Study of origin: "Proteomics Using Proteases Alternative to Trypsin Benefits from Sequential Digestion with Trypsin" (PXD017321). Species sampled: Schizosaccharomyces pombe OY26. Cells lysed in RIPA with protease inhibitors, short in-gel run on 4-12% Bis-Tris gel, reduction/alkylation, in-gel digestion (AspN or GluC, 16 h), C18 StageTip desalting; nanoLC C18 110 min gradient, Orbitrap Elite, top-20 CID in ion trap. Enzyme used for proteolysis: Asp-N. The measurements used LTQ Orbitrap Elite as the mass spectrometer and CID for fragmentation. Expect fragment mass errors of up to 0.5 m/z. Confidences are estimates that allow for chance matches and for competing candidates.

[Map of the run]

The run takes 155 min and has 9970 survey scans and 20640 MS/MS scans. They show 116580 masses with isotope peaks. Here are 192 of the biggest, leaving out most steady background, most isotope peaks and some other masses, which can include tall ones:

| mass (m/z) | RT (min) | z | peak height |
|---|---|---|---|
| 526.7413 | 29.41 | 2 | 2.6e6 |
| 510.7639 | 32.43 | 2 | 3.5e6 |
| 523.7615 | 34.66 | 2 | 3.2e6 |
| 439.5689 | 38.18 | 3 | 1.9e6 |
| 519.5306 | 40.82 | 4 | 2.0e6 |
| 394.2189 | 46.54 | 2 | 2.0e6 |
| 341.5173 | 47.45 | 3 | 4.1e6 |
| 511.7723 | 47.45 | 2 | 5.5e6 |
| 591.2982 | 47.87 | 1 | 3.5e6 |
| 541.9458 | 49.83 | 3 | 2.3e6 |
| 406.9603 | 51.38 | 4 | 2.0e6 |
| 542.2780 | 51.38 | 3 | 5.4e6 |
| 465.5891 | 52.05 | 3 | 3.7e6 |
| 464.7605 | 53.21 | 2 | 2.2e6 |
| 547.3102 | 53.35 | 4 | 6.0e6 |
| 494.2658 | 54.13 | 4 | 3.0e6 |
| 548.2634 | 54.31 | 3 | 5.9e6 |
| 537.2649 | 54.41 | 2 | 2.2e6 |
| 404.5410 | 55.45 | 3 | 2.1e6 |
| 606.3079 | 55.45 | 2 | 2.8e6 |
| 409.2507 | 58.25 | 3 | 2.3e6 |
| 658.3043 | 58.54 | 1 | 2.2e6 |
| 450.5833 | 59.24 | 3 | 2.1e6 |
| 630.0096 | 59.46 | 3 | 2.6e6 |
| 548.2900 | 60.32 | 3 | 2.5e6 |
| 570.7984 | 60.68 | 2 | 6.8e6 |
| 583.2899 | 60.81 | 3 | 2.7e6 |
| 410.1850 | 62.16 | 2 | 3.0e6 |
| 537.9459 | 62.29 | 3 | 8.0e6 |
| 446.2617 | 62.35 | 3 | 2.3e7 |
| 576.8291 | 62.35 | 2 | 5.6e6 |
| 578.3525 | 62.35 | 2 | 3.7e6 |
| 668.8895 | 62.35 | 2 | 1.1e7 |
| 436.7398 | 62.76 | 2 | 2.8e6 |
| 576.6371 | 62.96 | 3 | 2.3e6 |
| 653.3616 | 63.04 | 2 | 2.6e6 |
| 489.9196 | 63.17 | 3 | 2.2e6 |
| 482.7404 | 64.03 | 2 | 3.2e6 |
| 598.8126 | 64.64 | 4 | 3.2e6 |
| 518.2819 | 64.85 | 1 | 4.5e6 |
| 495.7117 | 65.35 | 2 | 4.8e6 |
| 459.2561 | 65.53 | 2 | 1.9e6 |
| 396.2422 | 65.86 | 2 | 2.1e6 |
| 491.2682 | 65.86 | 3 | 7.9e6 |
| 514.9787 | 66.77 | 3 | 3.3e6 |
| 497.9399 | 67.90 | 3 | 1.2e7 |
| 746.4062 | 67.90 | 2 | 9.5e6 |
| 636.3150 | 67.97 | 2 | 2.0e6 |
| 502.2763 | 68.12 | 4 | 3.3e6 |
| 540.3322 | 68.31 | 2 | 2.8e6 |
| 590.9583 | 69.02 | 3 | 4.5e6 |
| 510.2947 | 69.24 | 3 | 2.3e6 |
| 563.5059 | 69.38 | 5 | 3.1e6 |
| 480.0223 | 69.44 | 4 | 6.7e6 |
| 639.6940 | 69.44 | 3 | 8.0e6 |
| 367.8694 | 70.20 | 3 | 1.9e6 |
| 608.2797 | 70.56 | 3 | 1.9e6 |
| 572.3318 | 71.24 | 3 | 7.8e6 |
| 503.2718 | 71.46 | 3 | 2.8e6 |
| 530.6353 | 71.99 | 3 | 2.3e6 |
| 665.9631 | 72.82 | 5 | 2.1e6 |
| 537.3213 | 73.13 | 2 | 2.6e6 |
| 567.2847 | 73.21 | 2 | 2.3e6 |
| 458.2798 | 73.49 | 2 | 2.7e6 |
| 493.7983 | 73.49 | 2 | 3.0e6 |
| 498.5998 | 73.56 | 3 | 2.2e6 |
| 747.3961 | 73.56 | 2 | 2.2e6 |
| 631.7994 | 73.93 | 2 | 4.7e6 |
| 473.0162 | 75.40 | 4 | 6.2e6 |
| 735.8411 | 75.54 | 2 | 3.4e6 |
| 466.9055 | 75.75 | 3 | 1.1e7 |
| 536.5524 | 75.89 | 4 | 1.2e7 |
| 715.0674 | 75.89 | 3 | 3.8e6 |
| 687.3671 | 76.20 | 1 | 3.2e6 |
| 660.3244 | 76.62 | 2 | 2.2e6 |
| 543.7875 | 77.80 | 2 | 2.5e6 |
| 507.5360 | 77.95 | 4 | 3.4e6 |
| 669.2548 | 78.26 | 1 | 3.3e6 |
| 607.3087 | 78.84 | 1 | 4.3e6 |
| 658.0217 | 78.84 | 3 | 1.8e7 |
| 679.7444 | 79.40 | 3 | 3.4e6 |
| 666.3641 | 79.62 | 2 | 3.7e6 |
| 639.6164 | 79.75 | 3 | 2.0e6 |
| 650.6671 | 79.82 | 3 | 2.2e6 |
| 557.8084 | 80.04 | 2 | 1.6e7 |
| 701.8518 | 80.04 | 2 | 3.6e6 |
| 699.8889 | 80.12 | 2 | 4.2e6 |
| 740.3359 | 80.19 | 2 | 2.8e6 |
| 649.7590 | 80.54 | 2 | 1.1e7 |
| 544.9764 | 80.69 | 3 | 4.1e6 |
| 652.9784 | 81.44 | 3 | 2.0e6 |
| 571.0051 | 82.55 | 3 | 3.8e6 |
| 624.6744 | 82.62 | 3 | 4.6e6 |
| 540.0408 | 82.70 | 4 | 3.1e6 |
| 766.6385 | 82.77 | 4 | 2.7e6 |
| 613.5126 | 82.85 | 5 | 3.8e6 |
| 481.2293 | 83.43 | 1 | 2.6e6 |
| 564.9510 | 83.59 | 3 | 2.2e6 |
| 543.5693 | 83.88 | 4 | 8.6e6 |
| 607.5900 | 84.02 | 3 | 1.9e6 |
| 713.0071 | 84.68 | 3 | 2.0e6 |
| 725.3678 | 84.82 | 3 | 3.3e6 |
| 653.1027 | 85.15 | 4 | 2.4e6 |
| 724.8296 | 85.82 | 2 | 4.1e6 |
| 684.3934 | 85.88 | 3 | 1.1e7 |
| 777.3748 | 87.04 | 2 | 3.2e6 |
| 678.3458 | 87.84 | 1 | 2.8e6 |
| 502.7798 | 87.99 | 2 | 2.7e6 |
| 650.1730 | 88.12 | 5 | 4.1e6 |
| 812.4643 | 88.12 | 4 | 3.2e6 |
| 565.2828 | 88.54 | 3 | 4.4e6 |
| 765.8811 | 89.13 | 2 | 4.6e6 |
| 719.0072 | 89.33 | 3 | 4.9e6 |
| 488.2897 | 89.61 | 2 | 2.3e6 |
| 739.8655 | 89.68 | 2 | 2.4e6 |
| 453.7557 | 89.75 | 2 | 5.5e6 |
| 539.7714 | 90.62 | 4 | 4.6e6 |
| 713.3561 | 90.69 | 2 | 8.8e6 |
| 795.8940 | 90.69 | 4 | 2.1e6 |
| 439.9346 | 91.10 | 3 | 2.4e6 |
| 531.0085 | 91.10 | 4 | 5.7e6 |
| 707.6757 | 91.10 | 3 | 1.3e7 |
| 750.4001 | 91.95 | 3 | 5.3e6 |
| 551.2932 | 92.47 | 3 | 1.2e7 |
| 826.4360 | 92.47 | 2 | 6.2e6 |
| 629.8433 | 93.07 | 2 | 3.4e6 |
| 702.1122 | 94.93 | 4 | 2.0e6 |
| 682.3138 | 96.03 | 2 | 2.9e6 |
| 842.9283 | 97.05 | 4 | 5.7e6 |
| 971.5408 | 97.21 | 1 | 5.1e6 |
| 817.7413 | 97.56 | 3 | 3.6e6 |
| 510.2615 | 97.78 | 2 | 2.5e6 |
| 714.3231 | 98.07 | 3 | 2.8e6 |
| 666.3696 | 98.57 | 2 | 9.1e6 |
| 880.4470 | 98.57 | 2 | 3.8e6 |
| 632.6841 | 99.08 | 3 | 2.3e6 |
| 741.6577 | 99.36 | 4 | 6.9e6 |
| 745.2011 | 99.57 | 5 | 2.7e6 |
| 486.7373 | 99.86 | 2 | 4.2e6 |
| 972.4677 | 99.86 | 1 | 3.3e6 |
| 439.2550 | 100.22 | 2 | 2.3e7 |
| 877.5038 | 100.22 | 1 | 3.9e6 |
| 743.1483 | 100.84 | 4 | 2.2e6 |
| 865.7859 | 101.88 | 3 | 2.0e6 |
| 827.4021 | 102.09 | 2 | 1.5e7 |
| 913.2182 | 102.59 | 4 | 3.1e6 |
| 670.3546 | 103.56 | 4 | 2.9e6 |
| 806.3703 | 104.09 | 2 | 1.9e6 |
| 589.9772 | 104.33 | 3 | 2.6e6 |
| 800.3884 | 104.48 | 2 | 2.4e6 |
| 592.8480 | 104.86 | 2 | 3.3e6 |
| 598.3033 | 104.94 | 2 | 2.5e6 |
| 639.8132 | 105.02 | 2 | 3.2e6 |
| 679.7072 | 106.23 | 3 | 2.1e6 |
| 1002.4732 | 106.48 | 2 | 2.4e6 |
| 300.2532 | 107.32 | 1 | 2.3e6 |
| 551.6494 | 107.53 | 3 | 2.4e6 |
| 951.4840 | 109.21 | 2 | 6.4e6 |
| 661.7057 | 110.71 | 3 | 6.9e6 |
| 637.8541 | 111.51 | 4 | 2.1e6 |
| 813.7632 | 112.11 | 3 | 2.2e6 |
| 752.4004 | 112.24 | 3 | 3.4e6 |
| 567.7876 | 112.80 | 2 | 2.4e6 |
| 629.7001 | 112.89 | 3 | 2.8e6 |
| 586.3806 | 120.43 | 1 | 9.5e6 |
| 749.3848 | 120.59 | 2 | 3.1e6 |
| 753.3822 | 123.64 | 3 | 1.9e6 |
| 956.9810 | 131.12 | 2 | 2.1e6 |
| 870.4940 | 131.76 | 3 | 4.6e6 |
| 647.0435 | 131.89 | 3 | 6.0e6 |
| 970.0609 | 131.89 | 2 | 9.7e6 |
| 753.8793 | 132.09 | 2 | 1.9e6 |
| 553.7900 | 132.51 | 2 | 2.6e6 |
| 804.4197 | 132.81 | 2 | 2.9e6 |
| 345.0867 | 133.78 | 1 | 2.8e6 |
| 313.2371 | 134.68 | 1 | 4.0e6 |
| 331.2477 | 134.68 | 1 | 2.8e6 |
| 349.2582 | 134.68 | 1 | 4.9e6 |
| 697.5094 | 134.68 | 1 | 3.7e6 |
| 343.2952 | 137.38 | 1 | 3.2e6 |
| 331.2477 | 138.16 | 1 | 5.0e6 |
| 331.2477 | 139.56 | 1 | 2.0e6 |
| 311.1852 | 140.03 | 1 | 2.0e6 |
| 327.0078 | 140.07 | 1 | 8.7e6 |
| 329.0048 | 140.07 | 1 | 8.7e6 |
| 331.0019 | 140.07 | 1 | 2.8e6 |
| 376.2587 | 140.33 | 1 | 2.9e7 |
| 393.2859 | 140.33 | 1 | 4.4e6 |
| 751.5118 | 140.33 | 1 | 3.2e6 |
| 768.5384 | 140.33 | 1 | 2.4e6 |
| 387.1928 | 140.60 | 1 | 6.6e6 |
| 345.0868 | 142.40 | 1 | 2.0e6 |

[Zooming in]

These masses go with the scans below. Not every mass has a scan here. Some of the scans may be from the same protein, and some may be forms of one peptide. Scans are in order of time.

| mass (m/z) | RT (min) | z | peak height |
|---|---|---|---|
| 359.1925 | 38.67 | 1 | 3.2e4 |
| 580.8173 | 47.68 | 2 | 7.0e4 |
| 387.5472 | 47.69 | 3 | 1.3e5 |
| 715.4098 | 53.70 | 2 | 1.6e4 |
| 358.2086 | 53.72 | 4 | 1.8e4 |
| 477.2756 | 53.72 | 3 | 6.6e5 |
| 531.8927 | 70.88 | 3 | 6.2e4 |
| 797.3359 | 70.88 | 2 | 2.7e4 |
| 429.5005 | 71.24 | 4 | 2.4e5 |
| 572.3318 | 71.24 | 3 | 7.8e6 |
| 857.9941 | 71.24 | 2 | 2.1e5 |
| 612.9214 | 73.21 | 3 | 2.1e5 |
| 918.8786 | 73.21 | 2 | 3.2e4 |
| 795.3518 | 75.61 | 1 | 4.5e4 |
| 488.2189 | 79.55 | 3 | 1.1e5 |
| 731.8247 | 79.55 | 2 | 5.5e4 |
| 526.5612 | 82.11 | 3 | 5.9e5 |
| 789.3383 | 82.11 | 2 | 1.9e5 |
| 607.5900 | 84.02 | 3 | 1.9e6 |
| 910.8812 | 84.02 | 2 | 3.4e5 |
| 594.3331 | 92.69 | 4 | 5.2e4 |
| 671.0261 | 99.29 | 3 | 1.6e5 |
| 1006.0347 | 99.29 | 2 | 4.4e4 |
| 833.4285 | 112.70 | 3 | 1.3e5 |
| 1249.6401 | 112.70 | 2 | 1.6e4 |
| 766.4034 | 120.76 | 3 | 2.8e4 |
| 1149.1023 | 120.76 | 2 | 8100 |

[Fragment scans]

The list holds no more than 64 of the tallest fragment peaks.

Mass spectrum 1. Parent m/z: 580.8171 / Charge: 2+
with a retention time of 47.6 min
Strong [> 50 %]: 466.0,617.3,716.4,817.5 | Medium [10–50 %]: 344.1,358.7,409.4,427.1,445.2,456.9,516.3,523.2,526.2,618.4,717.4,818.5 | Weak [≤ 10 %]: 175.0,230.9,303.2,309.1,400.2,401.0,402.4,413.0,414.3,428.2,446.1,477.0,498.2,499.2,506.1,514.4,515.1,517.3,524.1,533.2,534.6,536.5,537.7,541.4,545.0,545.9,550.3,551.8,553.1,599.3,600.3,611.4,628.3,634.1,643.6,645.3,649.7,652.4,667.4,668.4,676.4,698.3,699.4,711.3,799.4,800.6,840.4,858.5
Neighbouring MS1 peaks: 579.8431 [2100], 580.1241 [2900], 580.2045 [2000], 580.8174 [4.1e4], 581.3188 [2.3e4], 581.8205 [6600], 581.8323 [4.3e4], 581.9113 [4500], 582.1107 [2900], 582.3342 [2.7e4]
Fragment annotation: 175.0 [y1], 303.2 [y2], 402.4 [y3], 516.3 [y4], 617.3 [y5], 716.4 [y6], 358.7 [y6^2], 817.5 [y7], 409.4 [y7^2], 466.0 [y8^2], 523.2 [y9^2], 230.9 [b2], 344.1 [b3], 445.2 [b4], 645.3 [b6], 858.5 [b8], 599.3 [y5-H2O], 600.3 [y5-NH3], 698.3 [y6-H2O], 699.4 [y6-NH3], 799.4 [y7-H2O], 456.9 [y8-H2O^2], 427.1 [b4-H2O], 526.2 [b5-H2O], 840.4 [b8-H2O], 446.1 [b4 M+1], 517.3 [y4 M+1], 618.4 [y5 M+1], 717.4 [y6 M+1], 818.5 [y7 M+1]
Interpretation: DDLTVTNVKR, 99%
From: Enolase 1-1 (eno101, P40370) (or a close relative)

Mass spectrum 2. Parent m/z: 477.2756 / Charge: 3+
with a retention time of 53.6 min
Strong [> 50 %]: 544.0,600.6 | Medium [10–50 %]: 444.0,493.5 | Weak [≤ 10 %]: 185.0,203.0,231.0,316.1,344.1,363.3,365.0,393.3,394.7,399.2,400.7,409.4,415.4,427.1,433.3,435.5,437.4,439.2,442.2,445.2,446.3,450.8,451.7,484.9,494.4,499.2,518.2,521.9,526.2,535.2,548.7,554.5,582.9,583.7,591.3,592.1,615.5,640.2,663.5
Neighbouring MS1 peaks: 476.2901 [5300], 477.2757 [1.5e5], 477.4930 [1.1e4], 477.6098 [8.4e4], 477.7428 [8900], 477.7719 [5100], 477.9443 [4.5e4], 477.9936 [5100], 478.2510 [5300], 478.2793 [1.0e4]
Compared with scan 1, this peptide measures about 269.19 Da heavier. The peaks in common include scan 1's b2 and b3. Moved by the same mass, divided by the ion's charge: that scan's y6^2 to 493.5 (y8^2 here), y8^2 to 600.6 (y10^2 here).
Fragment annotation: 493.5 [y8^2], 600.6 [y10^2], 400.7 [y10^3], 231.0 [b2], 344.1 [b3], 591.3 [y10-H2O^2], 444.0 [y7^2 or y3], 544.0 [y9^2 or b5]
Interpretation: DDLTVTNVKRLR, 99%
From: Enolase 1-1 (eno101, P40370)

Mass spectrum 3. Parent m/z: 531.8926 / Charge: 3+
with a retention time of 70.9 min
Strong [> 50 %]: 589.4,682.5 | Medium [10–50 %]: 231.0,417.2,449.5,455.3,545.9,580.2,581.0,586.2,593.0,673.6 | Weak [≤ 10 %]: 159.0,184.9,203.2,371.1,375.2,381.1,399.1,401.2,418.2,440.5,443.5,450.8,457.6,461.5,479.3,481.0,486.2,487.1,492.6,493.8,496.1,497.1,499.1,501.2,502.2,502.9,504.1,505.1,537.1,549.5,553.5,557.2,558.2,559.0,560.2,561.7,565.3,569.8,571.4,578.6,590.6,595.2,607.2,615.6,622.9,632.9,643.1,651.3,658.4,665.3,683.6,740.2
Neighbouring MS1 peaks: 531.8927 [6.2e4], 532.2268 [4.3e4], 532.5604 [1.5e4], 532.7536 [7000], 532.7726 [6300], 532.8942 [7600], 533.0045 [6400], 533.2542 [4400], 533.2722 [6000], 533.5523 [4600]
Fragment annotation: 595.2 [y5], 545.9 [y9^2], 589.4 [y10^2], 682.5 [y11^2], 455.3 [y11^3], 231.0 [b2], 504.1 [b4], 673.6 [b11^2], 492.6 [b12^3], 580.2 [y10-H2O^2], 486.2 [b4-H2O], 417.2 [b3 or y7^2], 505.1 [b4 M+1]
Interpretation: DDWSAWTHM[Oxidation]KAET, 99%
From: Enolase 1-1 (eno101, P40370)

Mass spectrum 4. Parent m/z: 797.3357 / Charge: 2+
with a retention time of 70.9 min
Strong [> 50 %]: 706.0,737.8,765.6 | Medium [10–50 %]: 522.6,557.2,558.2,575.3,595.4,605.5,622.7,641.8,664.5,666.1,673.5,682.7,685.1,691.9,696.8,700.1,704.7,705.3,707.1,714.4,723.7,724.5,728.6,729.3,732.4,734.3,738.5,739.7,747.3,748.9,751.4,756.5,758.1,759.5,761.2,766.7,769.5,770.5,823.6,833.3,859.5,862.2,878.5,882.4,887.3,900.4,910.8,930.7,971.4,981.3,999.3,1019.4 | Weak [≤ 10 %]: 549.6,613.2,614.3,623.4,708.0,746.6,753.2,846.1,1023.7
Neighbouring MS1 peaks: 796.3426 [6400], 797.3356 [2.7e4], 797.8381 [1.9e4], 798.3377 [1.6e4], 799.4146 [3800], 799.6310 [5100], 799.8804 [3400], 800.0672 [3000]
Fragment annotation: 595.4 [y5], 732.4 [y6], 833.3 [y7], 1019.4 [y8], 682.7 [y11^2], 575.3 [b5], 761.2 [b6], 862.2 [b7], 999.3 [b8], 737.8 [b12^2], 557.2 [b5-H2O], 673.5 [b11^2 or y11-H2O^2]
Interpretation: DDWSAWTHM[Oxidation]KAET, 99%
From: Enolase 1-1 (eno101, P40370)

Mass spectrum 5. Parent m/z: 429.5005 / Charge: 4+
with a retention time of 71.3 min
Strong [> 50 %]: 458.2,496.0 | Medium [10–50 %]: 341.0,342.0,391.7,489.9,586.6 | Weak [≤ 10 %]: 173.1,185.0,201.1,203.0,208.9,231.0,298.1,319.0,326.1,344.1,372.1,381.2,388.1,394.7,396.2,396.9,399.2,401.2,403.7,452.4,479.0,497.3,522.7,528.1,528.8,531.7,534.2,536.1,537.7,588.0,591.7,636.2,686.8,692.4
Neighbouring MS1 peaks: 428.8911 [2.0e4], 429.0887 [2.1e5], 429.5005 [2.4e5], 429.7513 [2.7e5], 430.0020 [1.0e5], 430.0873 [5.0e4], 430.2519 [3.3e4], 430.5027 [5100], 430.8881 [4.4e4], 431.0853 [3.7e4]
Against scan 2, the neutral mass is about 285.17 Da heavier. Recurring here: scan 2's b2. Moved by the same mass, divided by the ion's charge: scan 2's y8^2 to 636.2 (y11^2 here), y10^3 to 496.0 (y13^3 here).
Fragment annotation: 536.1 [y9^2], 586.6 [y10^2], 391.7 [y10^3], 636.2 [y11^2], 686.8 [y12^2], 458.2 [y12^3], 496.0 [y13^3], 534.2 [y14^3], 231.0 [b2], 185.0 [y2-H2O], 489.9 [y13-H2O^3]
Interpretation: DDLTVTNVKRLRTAI, 99%
From: Enolase 1-1 (eno101, P40370)

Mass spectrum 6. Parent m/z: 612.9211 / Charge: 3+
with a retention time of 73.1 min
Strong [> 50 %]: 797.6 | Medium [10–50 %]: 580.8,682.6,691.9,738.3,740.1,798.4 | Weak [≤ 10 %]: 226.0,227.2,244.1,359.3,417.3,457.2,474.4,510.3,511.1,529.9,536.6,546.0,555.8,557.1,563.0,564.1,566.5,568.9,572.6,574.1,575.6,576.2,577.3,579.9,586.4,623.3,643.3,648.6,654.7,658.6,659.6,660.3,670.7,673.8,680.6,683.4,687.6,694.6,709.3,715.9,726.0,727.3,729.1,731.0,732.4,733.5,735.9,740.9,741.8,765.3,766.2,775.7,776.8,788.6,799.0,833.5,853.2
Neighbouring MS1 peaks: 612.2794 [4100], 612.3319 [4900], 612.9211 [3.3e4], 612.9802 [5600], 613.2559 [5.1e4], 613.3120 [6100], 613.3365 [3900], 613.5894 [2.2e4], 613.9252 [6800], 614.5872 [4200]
Compared with scan 4, the neutral mass is about 243.08 Da heavier. Shared peaks include that scan's y6, y7 and y11^2.
Fragment annotation: 732.4 [y6], 833.5 [y7], 546.0 [y9^2], 682.6 [y11^2], 740.1 [y12^2], 797.6 [y13^2], 244.1 [b2], 660.3 [b5], 788.6 [y13-H2O^2]
Interpretation: DQDDWSAWTHM[Oxidation]KAET, 99%
From: Enolase 1-1 (eno101, P40370)

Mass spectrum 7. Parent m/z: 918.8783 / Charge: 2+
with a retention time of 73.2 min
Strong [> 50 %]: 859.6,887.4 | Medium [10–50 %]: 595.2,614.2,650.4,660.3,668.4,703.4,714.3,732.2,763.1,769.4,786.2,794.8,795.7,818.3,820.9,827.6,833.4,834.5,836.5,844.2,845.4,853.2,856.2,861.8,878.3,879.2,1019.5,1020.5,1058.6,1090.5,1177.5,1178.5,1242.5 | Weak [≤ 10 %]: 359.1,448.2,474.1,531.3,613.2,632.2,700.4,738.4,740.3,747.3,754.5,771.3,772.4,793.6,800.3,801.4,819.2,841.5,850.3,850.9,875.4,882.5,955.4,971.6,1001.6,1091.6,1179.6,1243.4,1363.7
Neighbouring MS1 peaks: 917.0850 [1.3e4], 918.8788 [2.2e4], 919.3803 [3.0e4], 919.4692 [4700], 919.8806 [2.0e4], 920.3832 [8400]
The same neutral mass as scan 6, at another charge and at about the same time. Recurring here: that scan's b5, y6 and y7.
Fragment annotation: 448.2 [y4], 595.2 [y5], 732.2 [y6], 833.4 [y7], 1019.5 [y8], 1090.5 [y9], 1177.5 [y10], 1363.7 [y11], 359.1 [b3], 474.1 [b4], 660.3 [b5], 747.3 [b6], 818.3 [b7], 1242.5 [b10], 859.6 [b14^2], 714.3 [y6-H2O], 800.3 [b7-H2O], 632.2 [a5], 834.5 [y7 M+1], 1091.6 [y9 M+1], 1178.5 [y10 M+1], 1243.4 [b10 M+1]
Interpretation: DQDDWSAWTHM[Oxidation]KAET, 99%
From: Enolase 1-1 (eno101, P40370)

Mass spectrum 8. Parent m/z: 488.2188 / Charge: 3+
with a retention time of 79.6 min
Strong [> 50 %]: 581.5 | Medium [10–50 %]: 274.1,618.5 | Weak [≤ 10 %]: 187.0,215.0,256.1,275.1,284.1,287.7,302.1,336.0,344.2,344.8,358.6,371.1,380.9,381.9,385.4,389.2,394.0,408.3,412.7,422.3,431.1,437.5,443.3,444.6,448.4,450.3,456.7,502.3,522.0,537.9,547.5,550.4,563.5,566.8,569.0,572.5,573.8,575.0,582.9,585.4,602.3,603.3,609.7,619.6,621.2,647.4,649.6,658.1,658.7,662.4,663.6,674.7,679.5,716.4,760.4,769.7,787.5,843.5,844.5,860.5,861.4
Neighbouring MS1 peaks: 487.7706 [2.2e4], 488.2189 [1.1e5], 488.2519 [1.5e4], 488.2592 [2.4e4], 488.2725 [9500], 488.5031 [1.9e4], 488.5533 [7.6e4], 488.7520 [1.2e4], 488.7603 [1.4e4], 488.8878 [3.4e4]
Fragment annotation: 716.4 [y6], 358.6 [y6^2], 502.3 [y8^2], 537.9 [y9^2], 581.5 [y10^2], 302.1 [b2], 284.1 [b2-H2O], 274.1 [a2], 572.5 [b9^2 or y10-H2O^2]
Interpretation: DWSAWTHMKAET, 99%
From: Enolase 1-1 (eno101, P40370)

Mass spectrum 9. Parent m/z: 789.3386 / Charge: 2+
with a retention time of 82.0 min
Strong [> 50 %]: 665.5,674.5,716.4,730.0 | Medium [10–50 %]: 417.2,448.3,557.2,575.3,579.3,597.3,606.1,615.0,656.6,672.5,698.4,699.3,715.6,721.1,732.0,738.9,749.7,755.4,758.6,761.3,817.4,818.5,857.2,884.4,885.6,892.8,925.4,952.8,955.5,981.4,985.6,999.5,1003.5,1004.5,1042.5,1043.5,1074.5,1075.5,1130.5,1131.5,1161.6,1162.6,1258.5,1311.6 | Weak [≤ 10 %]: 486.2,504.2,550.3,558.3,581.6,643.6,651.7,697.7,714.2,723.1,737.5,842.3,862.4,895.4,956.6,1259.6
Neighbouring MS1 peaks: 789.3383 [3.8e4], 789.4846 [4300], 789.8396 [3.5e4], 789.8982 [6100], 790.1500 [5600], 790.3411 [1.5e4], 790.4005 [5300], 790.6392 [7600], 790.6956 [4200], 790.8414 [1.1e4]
Relative to scan 3, this peptide measures about 15.99 Da lighter. Shared peaks include that scan's b4. Shifted by that mass, divided by the ion's charge: that scan's y5 to 579.3, y11^2 to 674.5.
Fragment annotation: 448.3 [y4], 579.3 [y5], 716.4 [y6], 817.4 [y7], 1003.5 [y8], 1074.5 [y9], 1161.6 [y10], 674.5 [y11^2], 732.0 [y12^2], 417.2 [b3], 504.2 [b4], 575.3 [b5], 761.3 [b6], 862.4 [b7], 999.5 [b8], 1130.5 [b9], 1258.5 [b10], 730.0 [b12^2], 486.2 [b4-H2O], 557.2 [b5-H2O], 981.4 [b8-H2O], 1311.6 [b11-H2O], 665.5 [b11^2 or y11-H2O^2], 558.3 [b5-H2O M+1], 818.5 [y7 M+1], 1004.5 [y8 M+1], 1075.5 [y9 M+1], 1131.5 [b9 M+1], 1162.6 [y10 M+1], 1259.6 [b10 M+1]
Interpretation: DDWSAWTHMKAET, 99%
From: Enolase 1-1 (eno101, P40370)

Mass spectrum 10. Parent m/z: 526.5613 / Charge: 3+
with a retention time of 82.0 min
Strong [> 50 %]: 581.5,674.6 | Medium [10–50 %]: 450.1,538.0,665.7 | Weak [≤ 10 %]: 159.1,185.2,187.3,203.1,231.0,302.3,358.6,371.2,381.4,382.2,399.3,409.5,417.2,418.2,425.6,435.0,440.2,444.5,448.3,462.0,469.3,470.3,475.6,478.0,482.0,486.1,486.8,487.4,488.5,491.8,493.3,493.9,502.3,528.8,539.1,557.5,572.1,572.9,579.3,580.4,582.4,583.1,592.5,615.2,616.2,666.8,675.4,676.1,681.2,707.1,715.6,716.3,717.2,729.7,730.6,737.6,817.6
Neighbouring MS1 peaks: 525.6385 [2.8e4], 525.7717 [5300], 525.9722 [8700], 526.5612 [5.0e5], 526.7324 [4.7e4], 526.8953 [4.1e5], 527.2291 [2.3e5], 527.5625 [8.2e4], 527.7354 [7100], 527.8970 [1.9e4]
Same neutral mass as scan 9, at another charge and at about the same time. Shared peaks include scan 9's b3, y6 and y11^2.
Fragment annotation: 716.3 [y6], 409.5 [y7^2], 502.3 [y8^2], 538.0 [y9^2], 581.5 [y10^2], 674.6 [y11^2], 450.1 [y11^3], 417.2 [b3], 381.4 [b6^2], 399.3 [b3-H2O], 486.1 [b4-H2O], 203.1 [a2], 159.1 [imm(W)], 418.2 [b3 M+1], 717.2 [y6 M+1]
Interpretation: DDWSAWTHMKAET, 99%
From: Enolase 1-1 (eno101, P40370)

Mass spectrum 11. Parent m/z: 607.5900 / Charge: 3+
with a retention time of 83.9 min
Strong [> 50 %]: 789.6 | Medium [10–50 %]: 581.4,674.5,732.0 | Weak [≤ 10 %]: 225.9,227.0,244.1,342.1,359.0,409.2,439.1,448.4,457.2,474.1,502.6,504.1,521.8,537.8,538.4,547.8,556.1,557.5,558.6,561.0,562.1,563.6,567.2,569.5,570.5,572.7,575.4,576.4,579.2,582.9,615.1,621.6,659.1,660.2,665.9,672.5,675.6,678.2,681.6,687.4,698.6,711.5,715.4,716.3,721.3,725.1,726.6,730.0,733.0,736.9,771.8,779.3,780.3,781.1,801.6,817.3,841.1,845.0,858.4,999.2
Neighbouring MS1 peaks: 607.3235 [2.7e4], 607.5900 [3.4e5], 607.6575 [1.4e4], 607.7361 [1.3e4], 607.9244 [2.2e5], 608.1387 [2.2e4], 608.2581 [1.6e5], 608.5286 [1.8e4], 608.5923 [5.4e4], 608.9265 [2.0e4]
Relative to scan 6, the neutral mass is about 15.99 Da lighter. The peaks in common include scan 6's b2. Moved by the same mass, divided by the ion's charge: that scan's y6 to 716.3, y9^2 to 537.8, y11^2 to 674.5, y12^2 to 732.0, y13^2 to 789.6.
Fragment annotation: 579.2 [y5], 716.3 [y6], 409.2 [y7^2], 537.8 [y9^2], 581.4 [y10^2], 674.5 [y11^2], 732.0 [y12^2], 789.6 [y13^2], 244.1 [b2], 474.1 [b4], 687.4 [b11^2]
Interpretation: DQDDWSAWTHMKAET, 99%
From: Enolase 1-1 (eno101, P40370)

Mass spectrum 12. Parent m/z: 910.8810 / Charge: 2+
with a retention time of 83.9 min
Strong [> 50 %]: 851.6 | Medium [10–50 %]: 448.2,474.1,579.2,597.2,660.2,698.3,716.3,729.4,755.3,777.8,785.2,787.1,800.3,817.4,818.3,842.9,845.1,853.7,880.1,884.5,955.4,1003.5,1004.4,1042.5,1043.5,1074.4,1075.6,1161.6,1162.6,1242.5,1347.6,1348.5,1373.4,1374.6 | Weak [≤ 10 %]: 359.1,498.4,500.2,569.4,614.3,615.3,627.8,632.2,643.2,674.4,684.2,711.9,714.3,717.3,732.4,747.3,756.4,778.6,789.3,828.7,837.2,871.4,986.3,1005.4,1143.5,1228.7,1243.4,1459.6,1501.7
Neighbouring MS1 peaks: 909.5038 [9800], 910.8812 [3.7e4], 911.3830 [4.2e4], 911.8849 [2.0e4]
The same neutral mass as scan 11, in a different charge state and at about the same time. Shared peaks include scan 11's b4, y5, y6, y11^2 and y13^2.
Fragment annotation: 448.2 [y4], 579.2 [y5], 716.3 [y6], 817.4 [y7], 1003.5 [y8], 1074.4 [y9], 1161.6 [y10], 1347.6 [y11], 674.4 [y11^2], 789.3 [y13^2], 359.1 [b3], 474.1 [b4], 660.2 [b5], 747.3 [b6], 1242.5 [b10], 1373.4 [b11], 1501.7 [b12], 787.1 [b13^2], 851.6 [b14^2], 698.3 [y6-H2O], 1143.5 [y10-H2O], 643.2 [b5-NH3], 632.2 [a5], 800.3 [b7-H2O or y7-NH3], 717.3 [y6 M+1], 1075.6 [y9 M+1], 1162.6 [y10 M+1], 1243.4 [b10 M+1], 1348.5 [y11 M+1], 1374.6 [b11 M+1]
Interpretation: DQDDWSAWTHMKAET, 99%
From: Enolase 1-1 (eno101, P40370)

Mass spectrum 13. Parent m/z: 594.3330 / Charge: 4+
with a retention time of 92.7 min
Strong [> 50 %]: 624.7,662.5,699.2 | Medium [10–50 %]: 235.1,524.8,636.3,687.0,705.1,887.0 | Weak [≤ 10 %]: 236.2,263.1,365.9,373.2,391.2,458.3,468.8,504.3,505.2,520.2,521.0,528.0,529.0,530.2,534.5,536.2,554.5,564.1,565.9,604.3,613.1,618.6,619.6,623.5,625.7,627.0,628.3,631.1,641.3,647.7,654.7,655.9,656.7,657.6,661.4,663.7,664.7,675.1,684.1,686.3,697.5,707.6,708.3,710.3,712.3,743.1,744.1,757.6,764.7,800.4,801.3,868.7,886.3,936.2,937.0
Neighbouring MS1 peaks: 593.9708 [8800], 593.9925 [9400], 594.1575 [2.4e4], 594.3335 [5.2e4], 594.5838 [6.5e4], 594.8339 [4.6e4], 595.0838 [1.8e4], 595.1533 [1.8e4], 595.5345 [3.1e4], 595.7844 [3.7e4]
Fragment annotation: 636.3 [y11^2], 887.0 [y16^2], 624.7 [y17^3], 662.5 [y18^3], 705.1 [y19^3], 263.1 [b2], 391.2 [b3], 504.3 [b4], 235.1 [a2], 505.2 [b4 M+1]
Interpretation: DFQIVGDDLTVTNVKRLRTAI, 90%
From: Enolase 1-1 (eno101, P40370)

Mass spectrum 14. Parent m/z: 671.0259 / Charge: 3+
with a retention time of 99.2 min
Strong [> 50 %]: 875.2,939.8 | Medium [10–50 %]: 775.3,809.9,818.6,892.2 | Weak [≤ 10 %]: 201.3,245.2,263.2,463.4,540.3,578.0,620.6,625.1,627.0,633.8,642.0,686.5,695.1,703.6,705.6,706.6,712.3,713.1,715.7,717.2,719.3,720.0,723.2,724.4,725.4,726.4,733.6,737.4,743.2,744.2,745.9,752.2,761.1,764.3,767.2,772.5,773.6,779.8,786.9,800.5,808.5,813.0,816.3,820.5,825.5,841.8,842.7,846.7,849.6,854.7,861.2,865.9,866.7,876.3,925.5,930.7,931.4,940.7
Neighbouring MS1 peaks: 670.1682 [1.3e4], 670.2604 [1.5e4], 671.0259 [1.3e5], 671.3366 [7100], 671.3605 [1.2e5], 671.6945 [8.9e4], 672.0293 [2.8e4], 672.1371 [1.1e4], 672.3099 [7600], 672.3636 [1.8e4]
Fragment annotation: 263.2 [y2], 772.5 [y7], 892.2 [y15^2], 820.5 [b7], 775.3 [b13^2], 818.6 [b14^2], 875.2 [b15^2], 939.8 [b16^2], 809.9 [b14-NH3^2 or b14-H2O^2]
Interpretation: DLYVELSKKYPIVSIED, 99%
From: Enolase 1-1 (eno101, P40370)

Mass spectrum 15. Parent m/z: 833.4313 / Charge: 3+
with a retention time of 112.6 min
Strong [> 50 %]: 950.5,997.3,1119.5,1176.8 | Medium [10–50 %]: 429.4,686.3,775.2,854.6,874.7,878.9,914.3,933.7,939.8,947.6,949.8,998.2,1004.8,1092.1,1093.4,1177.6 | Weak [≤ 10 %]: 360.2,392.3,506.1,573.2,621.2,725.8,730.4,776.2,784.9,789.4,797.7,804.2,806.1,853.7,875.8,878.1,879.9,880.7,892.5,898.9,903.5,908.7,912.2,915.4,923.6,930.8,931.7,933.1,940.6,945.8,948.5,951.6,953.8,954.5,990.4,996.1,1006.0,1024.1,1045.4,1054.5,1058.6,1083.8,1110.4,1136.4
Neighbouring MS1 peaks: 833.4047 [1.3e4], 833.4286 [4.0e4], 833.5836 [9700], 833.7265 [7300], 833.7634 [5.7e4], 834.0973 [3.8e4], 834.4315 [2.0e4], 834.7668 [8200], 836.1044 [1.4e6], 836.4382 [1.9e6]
Fragment annotation: 506.1 [y4], 621.2 [y5], 950.5 [y8], 1004.8 [y17^2], 1054.5 [y18^2], 725.8 [b12^2], 775.2 [b13^2], 997.3 [b17^2], 1119.5 [b19^2], 1176.8 [b20^2], 1058.6 [b9-H2O], 939.8 [b16^2 or y16^2], 951.6 [y8 M+1]
Interpretation: DLYVELSKKYPIVSIEDPFDQ, 99%
From: Enolase 1-1 (eno101, P40370)

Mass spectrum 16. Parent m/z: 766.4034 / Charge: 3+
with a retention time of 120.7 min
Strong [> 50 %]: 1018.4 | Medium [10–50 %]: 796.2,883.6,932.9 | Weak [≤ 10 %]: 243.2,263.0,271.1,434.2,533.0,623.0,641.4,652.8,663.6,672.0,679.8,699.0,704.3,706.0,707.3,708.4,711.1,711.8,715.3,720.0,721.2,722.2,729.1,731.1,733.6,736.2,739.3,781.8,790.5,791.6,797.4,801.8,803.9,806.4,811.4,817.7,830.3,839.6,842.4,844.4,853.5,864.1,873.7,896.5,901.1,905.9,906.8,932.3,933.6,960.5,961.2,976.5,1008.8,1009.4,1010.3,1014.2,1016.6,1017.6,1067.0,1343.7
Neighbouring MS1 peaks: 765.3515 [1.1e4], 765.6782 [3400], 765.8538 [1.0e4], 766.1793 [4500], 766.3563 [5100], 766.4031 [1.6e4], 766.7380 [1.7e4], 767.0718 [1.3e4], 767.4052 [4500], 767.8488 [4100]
Fragment annotation: 263.0 [y2], 707.3 [y6], 932.9 [y16^2], 1014.2 [y17^2], 434.2 [b3], 796.2 [b13^2], 839.6 [b14^2], 960.5 [b16^2], 1018.4 [b17^2], 243.2 [a2]
Interpretation: [Acetyl]-DLYVELSKKYPIVSIEDPF, 85% / something else, 15%
From: Enolase 1-1 (eno101, P40370)

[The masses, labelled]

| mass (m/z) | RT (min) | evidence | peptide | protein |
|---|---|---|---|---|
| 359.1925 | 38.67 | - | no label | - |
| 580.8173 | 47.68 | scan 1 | DDLTVTNVKR | eno101 (or a close relative) |
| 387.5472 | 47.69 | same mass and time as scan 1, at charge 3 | DDLTVTNVKR | eno101 (or a close relative) |
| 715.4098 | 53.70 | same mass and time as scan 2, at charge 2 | DDLTVTNVKRLR | eno101 |
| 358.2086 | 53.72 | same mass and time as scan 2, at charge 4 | DDLTVTNVKRLR | eno101 |
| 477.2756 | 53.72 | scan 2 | DDLTVTNVKRLR | eno101 |
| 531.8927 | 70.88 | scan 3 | DDWSAWTHM[Oxidation]KAET | eno101 |
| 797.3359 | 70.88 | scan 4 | DDWSAWTHM[Oxidation]KAET | eno101 |
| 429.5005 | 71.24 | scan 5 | DDLTVTNVKRLRTAI | eno101 |
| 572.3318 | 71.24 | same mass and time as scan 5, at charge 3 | DDLTVTNVKRLRTAI | eno101 |
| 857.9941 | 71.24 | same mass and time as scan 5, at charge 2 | DDLTVTNVKRLRTAI | eno101 |
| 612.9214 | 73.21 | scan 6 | DQDDWSAWTHM[Oxidation]KAET | eno101 |
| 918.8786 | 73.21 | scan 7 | DQDDWSAWTHM[Oxidation]KAET | eno101 |
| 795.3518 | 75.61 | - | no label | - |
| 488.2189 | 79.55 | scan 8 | DWSAWTHMKAET | eno101 |
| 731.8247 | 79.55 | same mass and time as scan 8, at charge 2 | DWSAWTHMKAET | eno101 |
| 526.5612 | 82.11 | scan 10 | DDWSAWTHMKAET | eno101 |
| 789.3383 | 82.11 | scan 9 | DDWSAWTHMKAET | eno101 |
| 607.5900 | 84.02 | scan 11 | DQDDWSAWTHMKAET | eno101 |
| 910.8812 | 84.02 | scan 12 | DQDDWSAWTHMKAET | eno101 |
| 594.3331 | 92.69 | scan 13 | DFQIVGDDLTVTNVKRLRTAI | eno101 |
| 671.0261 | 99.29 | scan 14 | DLYVELSKKYPIVSIED | eno101 |
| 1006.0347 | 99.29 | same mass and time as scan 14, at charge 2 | DLYVELSKKYPIVSIED | eno101 |
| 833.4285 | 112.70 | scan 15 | DLYVELSKKYPIVSIEDPFDQ | eno101 |
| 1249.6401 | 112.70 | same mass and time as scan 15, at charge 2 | DLYVELSKKYPIVSIEDPFDQ | eno101 |
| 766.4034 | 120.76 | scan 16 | [Acetyl]-DLYVELSKKYPIVSIEDPF | eno101 |
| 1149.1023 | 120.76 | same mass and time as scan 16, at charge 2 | [Acetyl]-DLYVELSKKYPIVSIEDPF | eno101 |

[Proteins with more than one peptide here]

- Scans 1, 2, 3, 4, 5, 6, 7, 8, 9, 10, 11, 12, 13, 14, 15 and 16: 10 peptides of Enolase 1-1 (eno101, P40370). These scans cover residues 280-334 of its 439 residues. 1 of the peptides could also come from a close relative.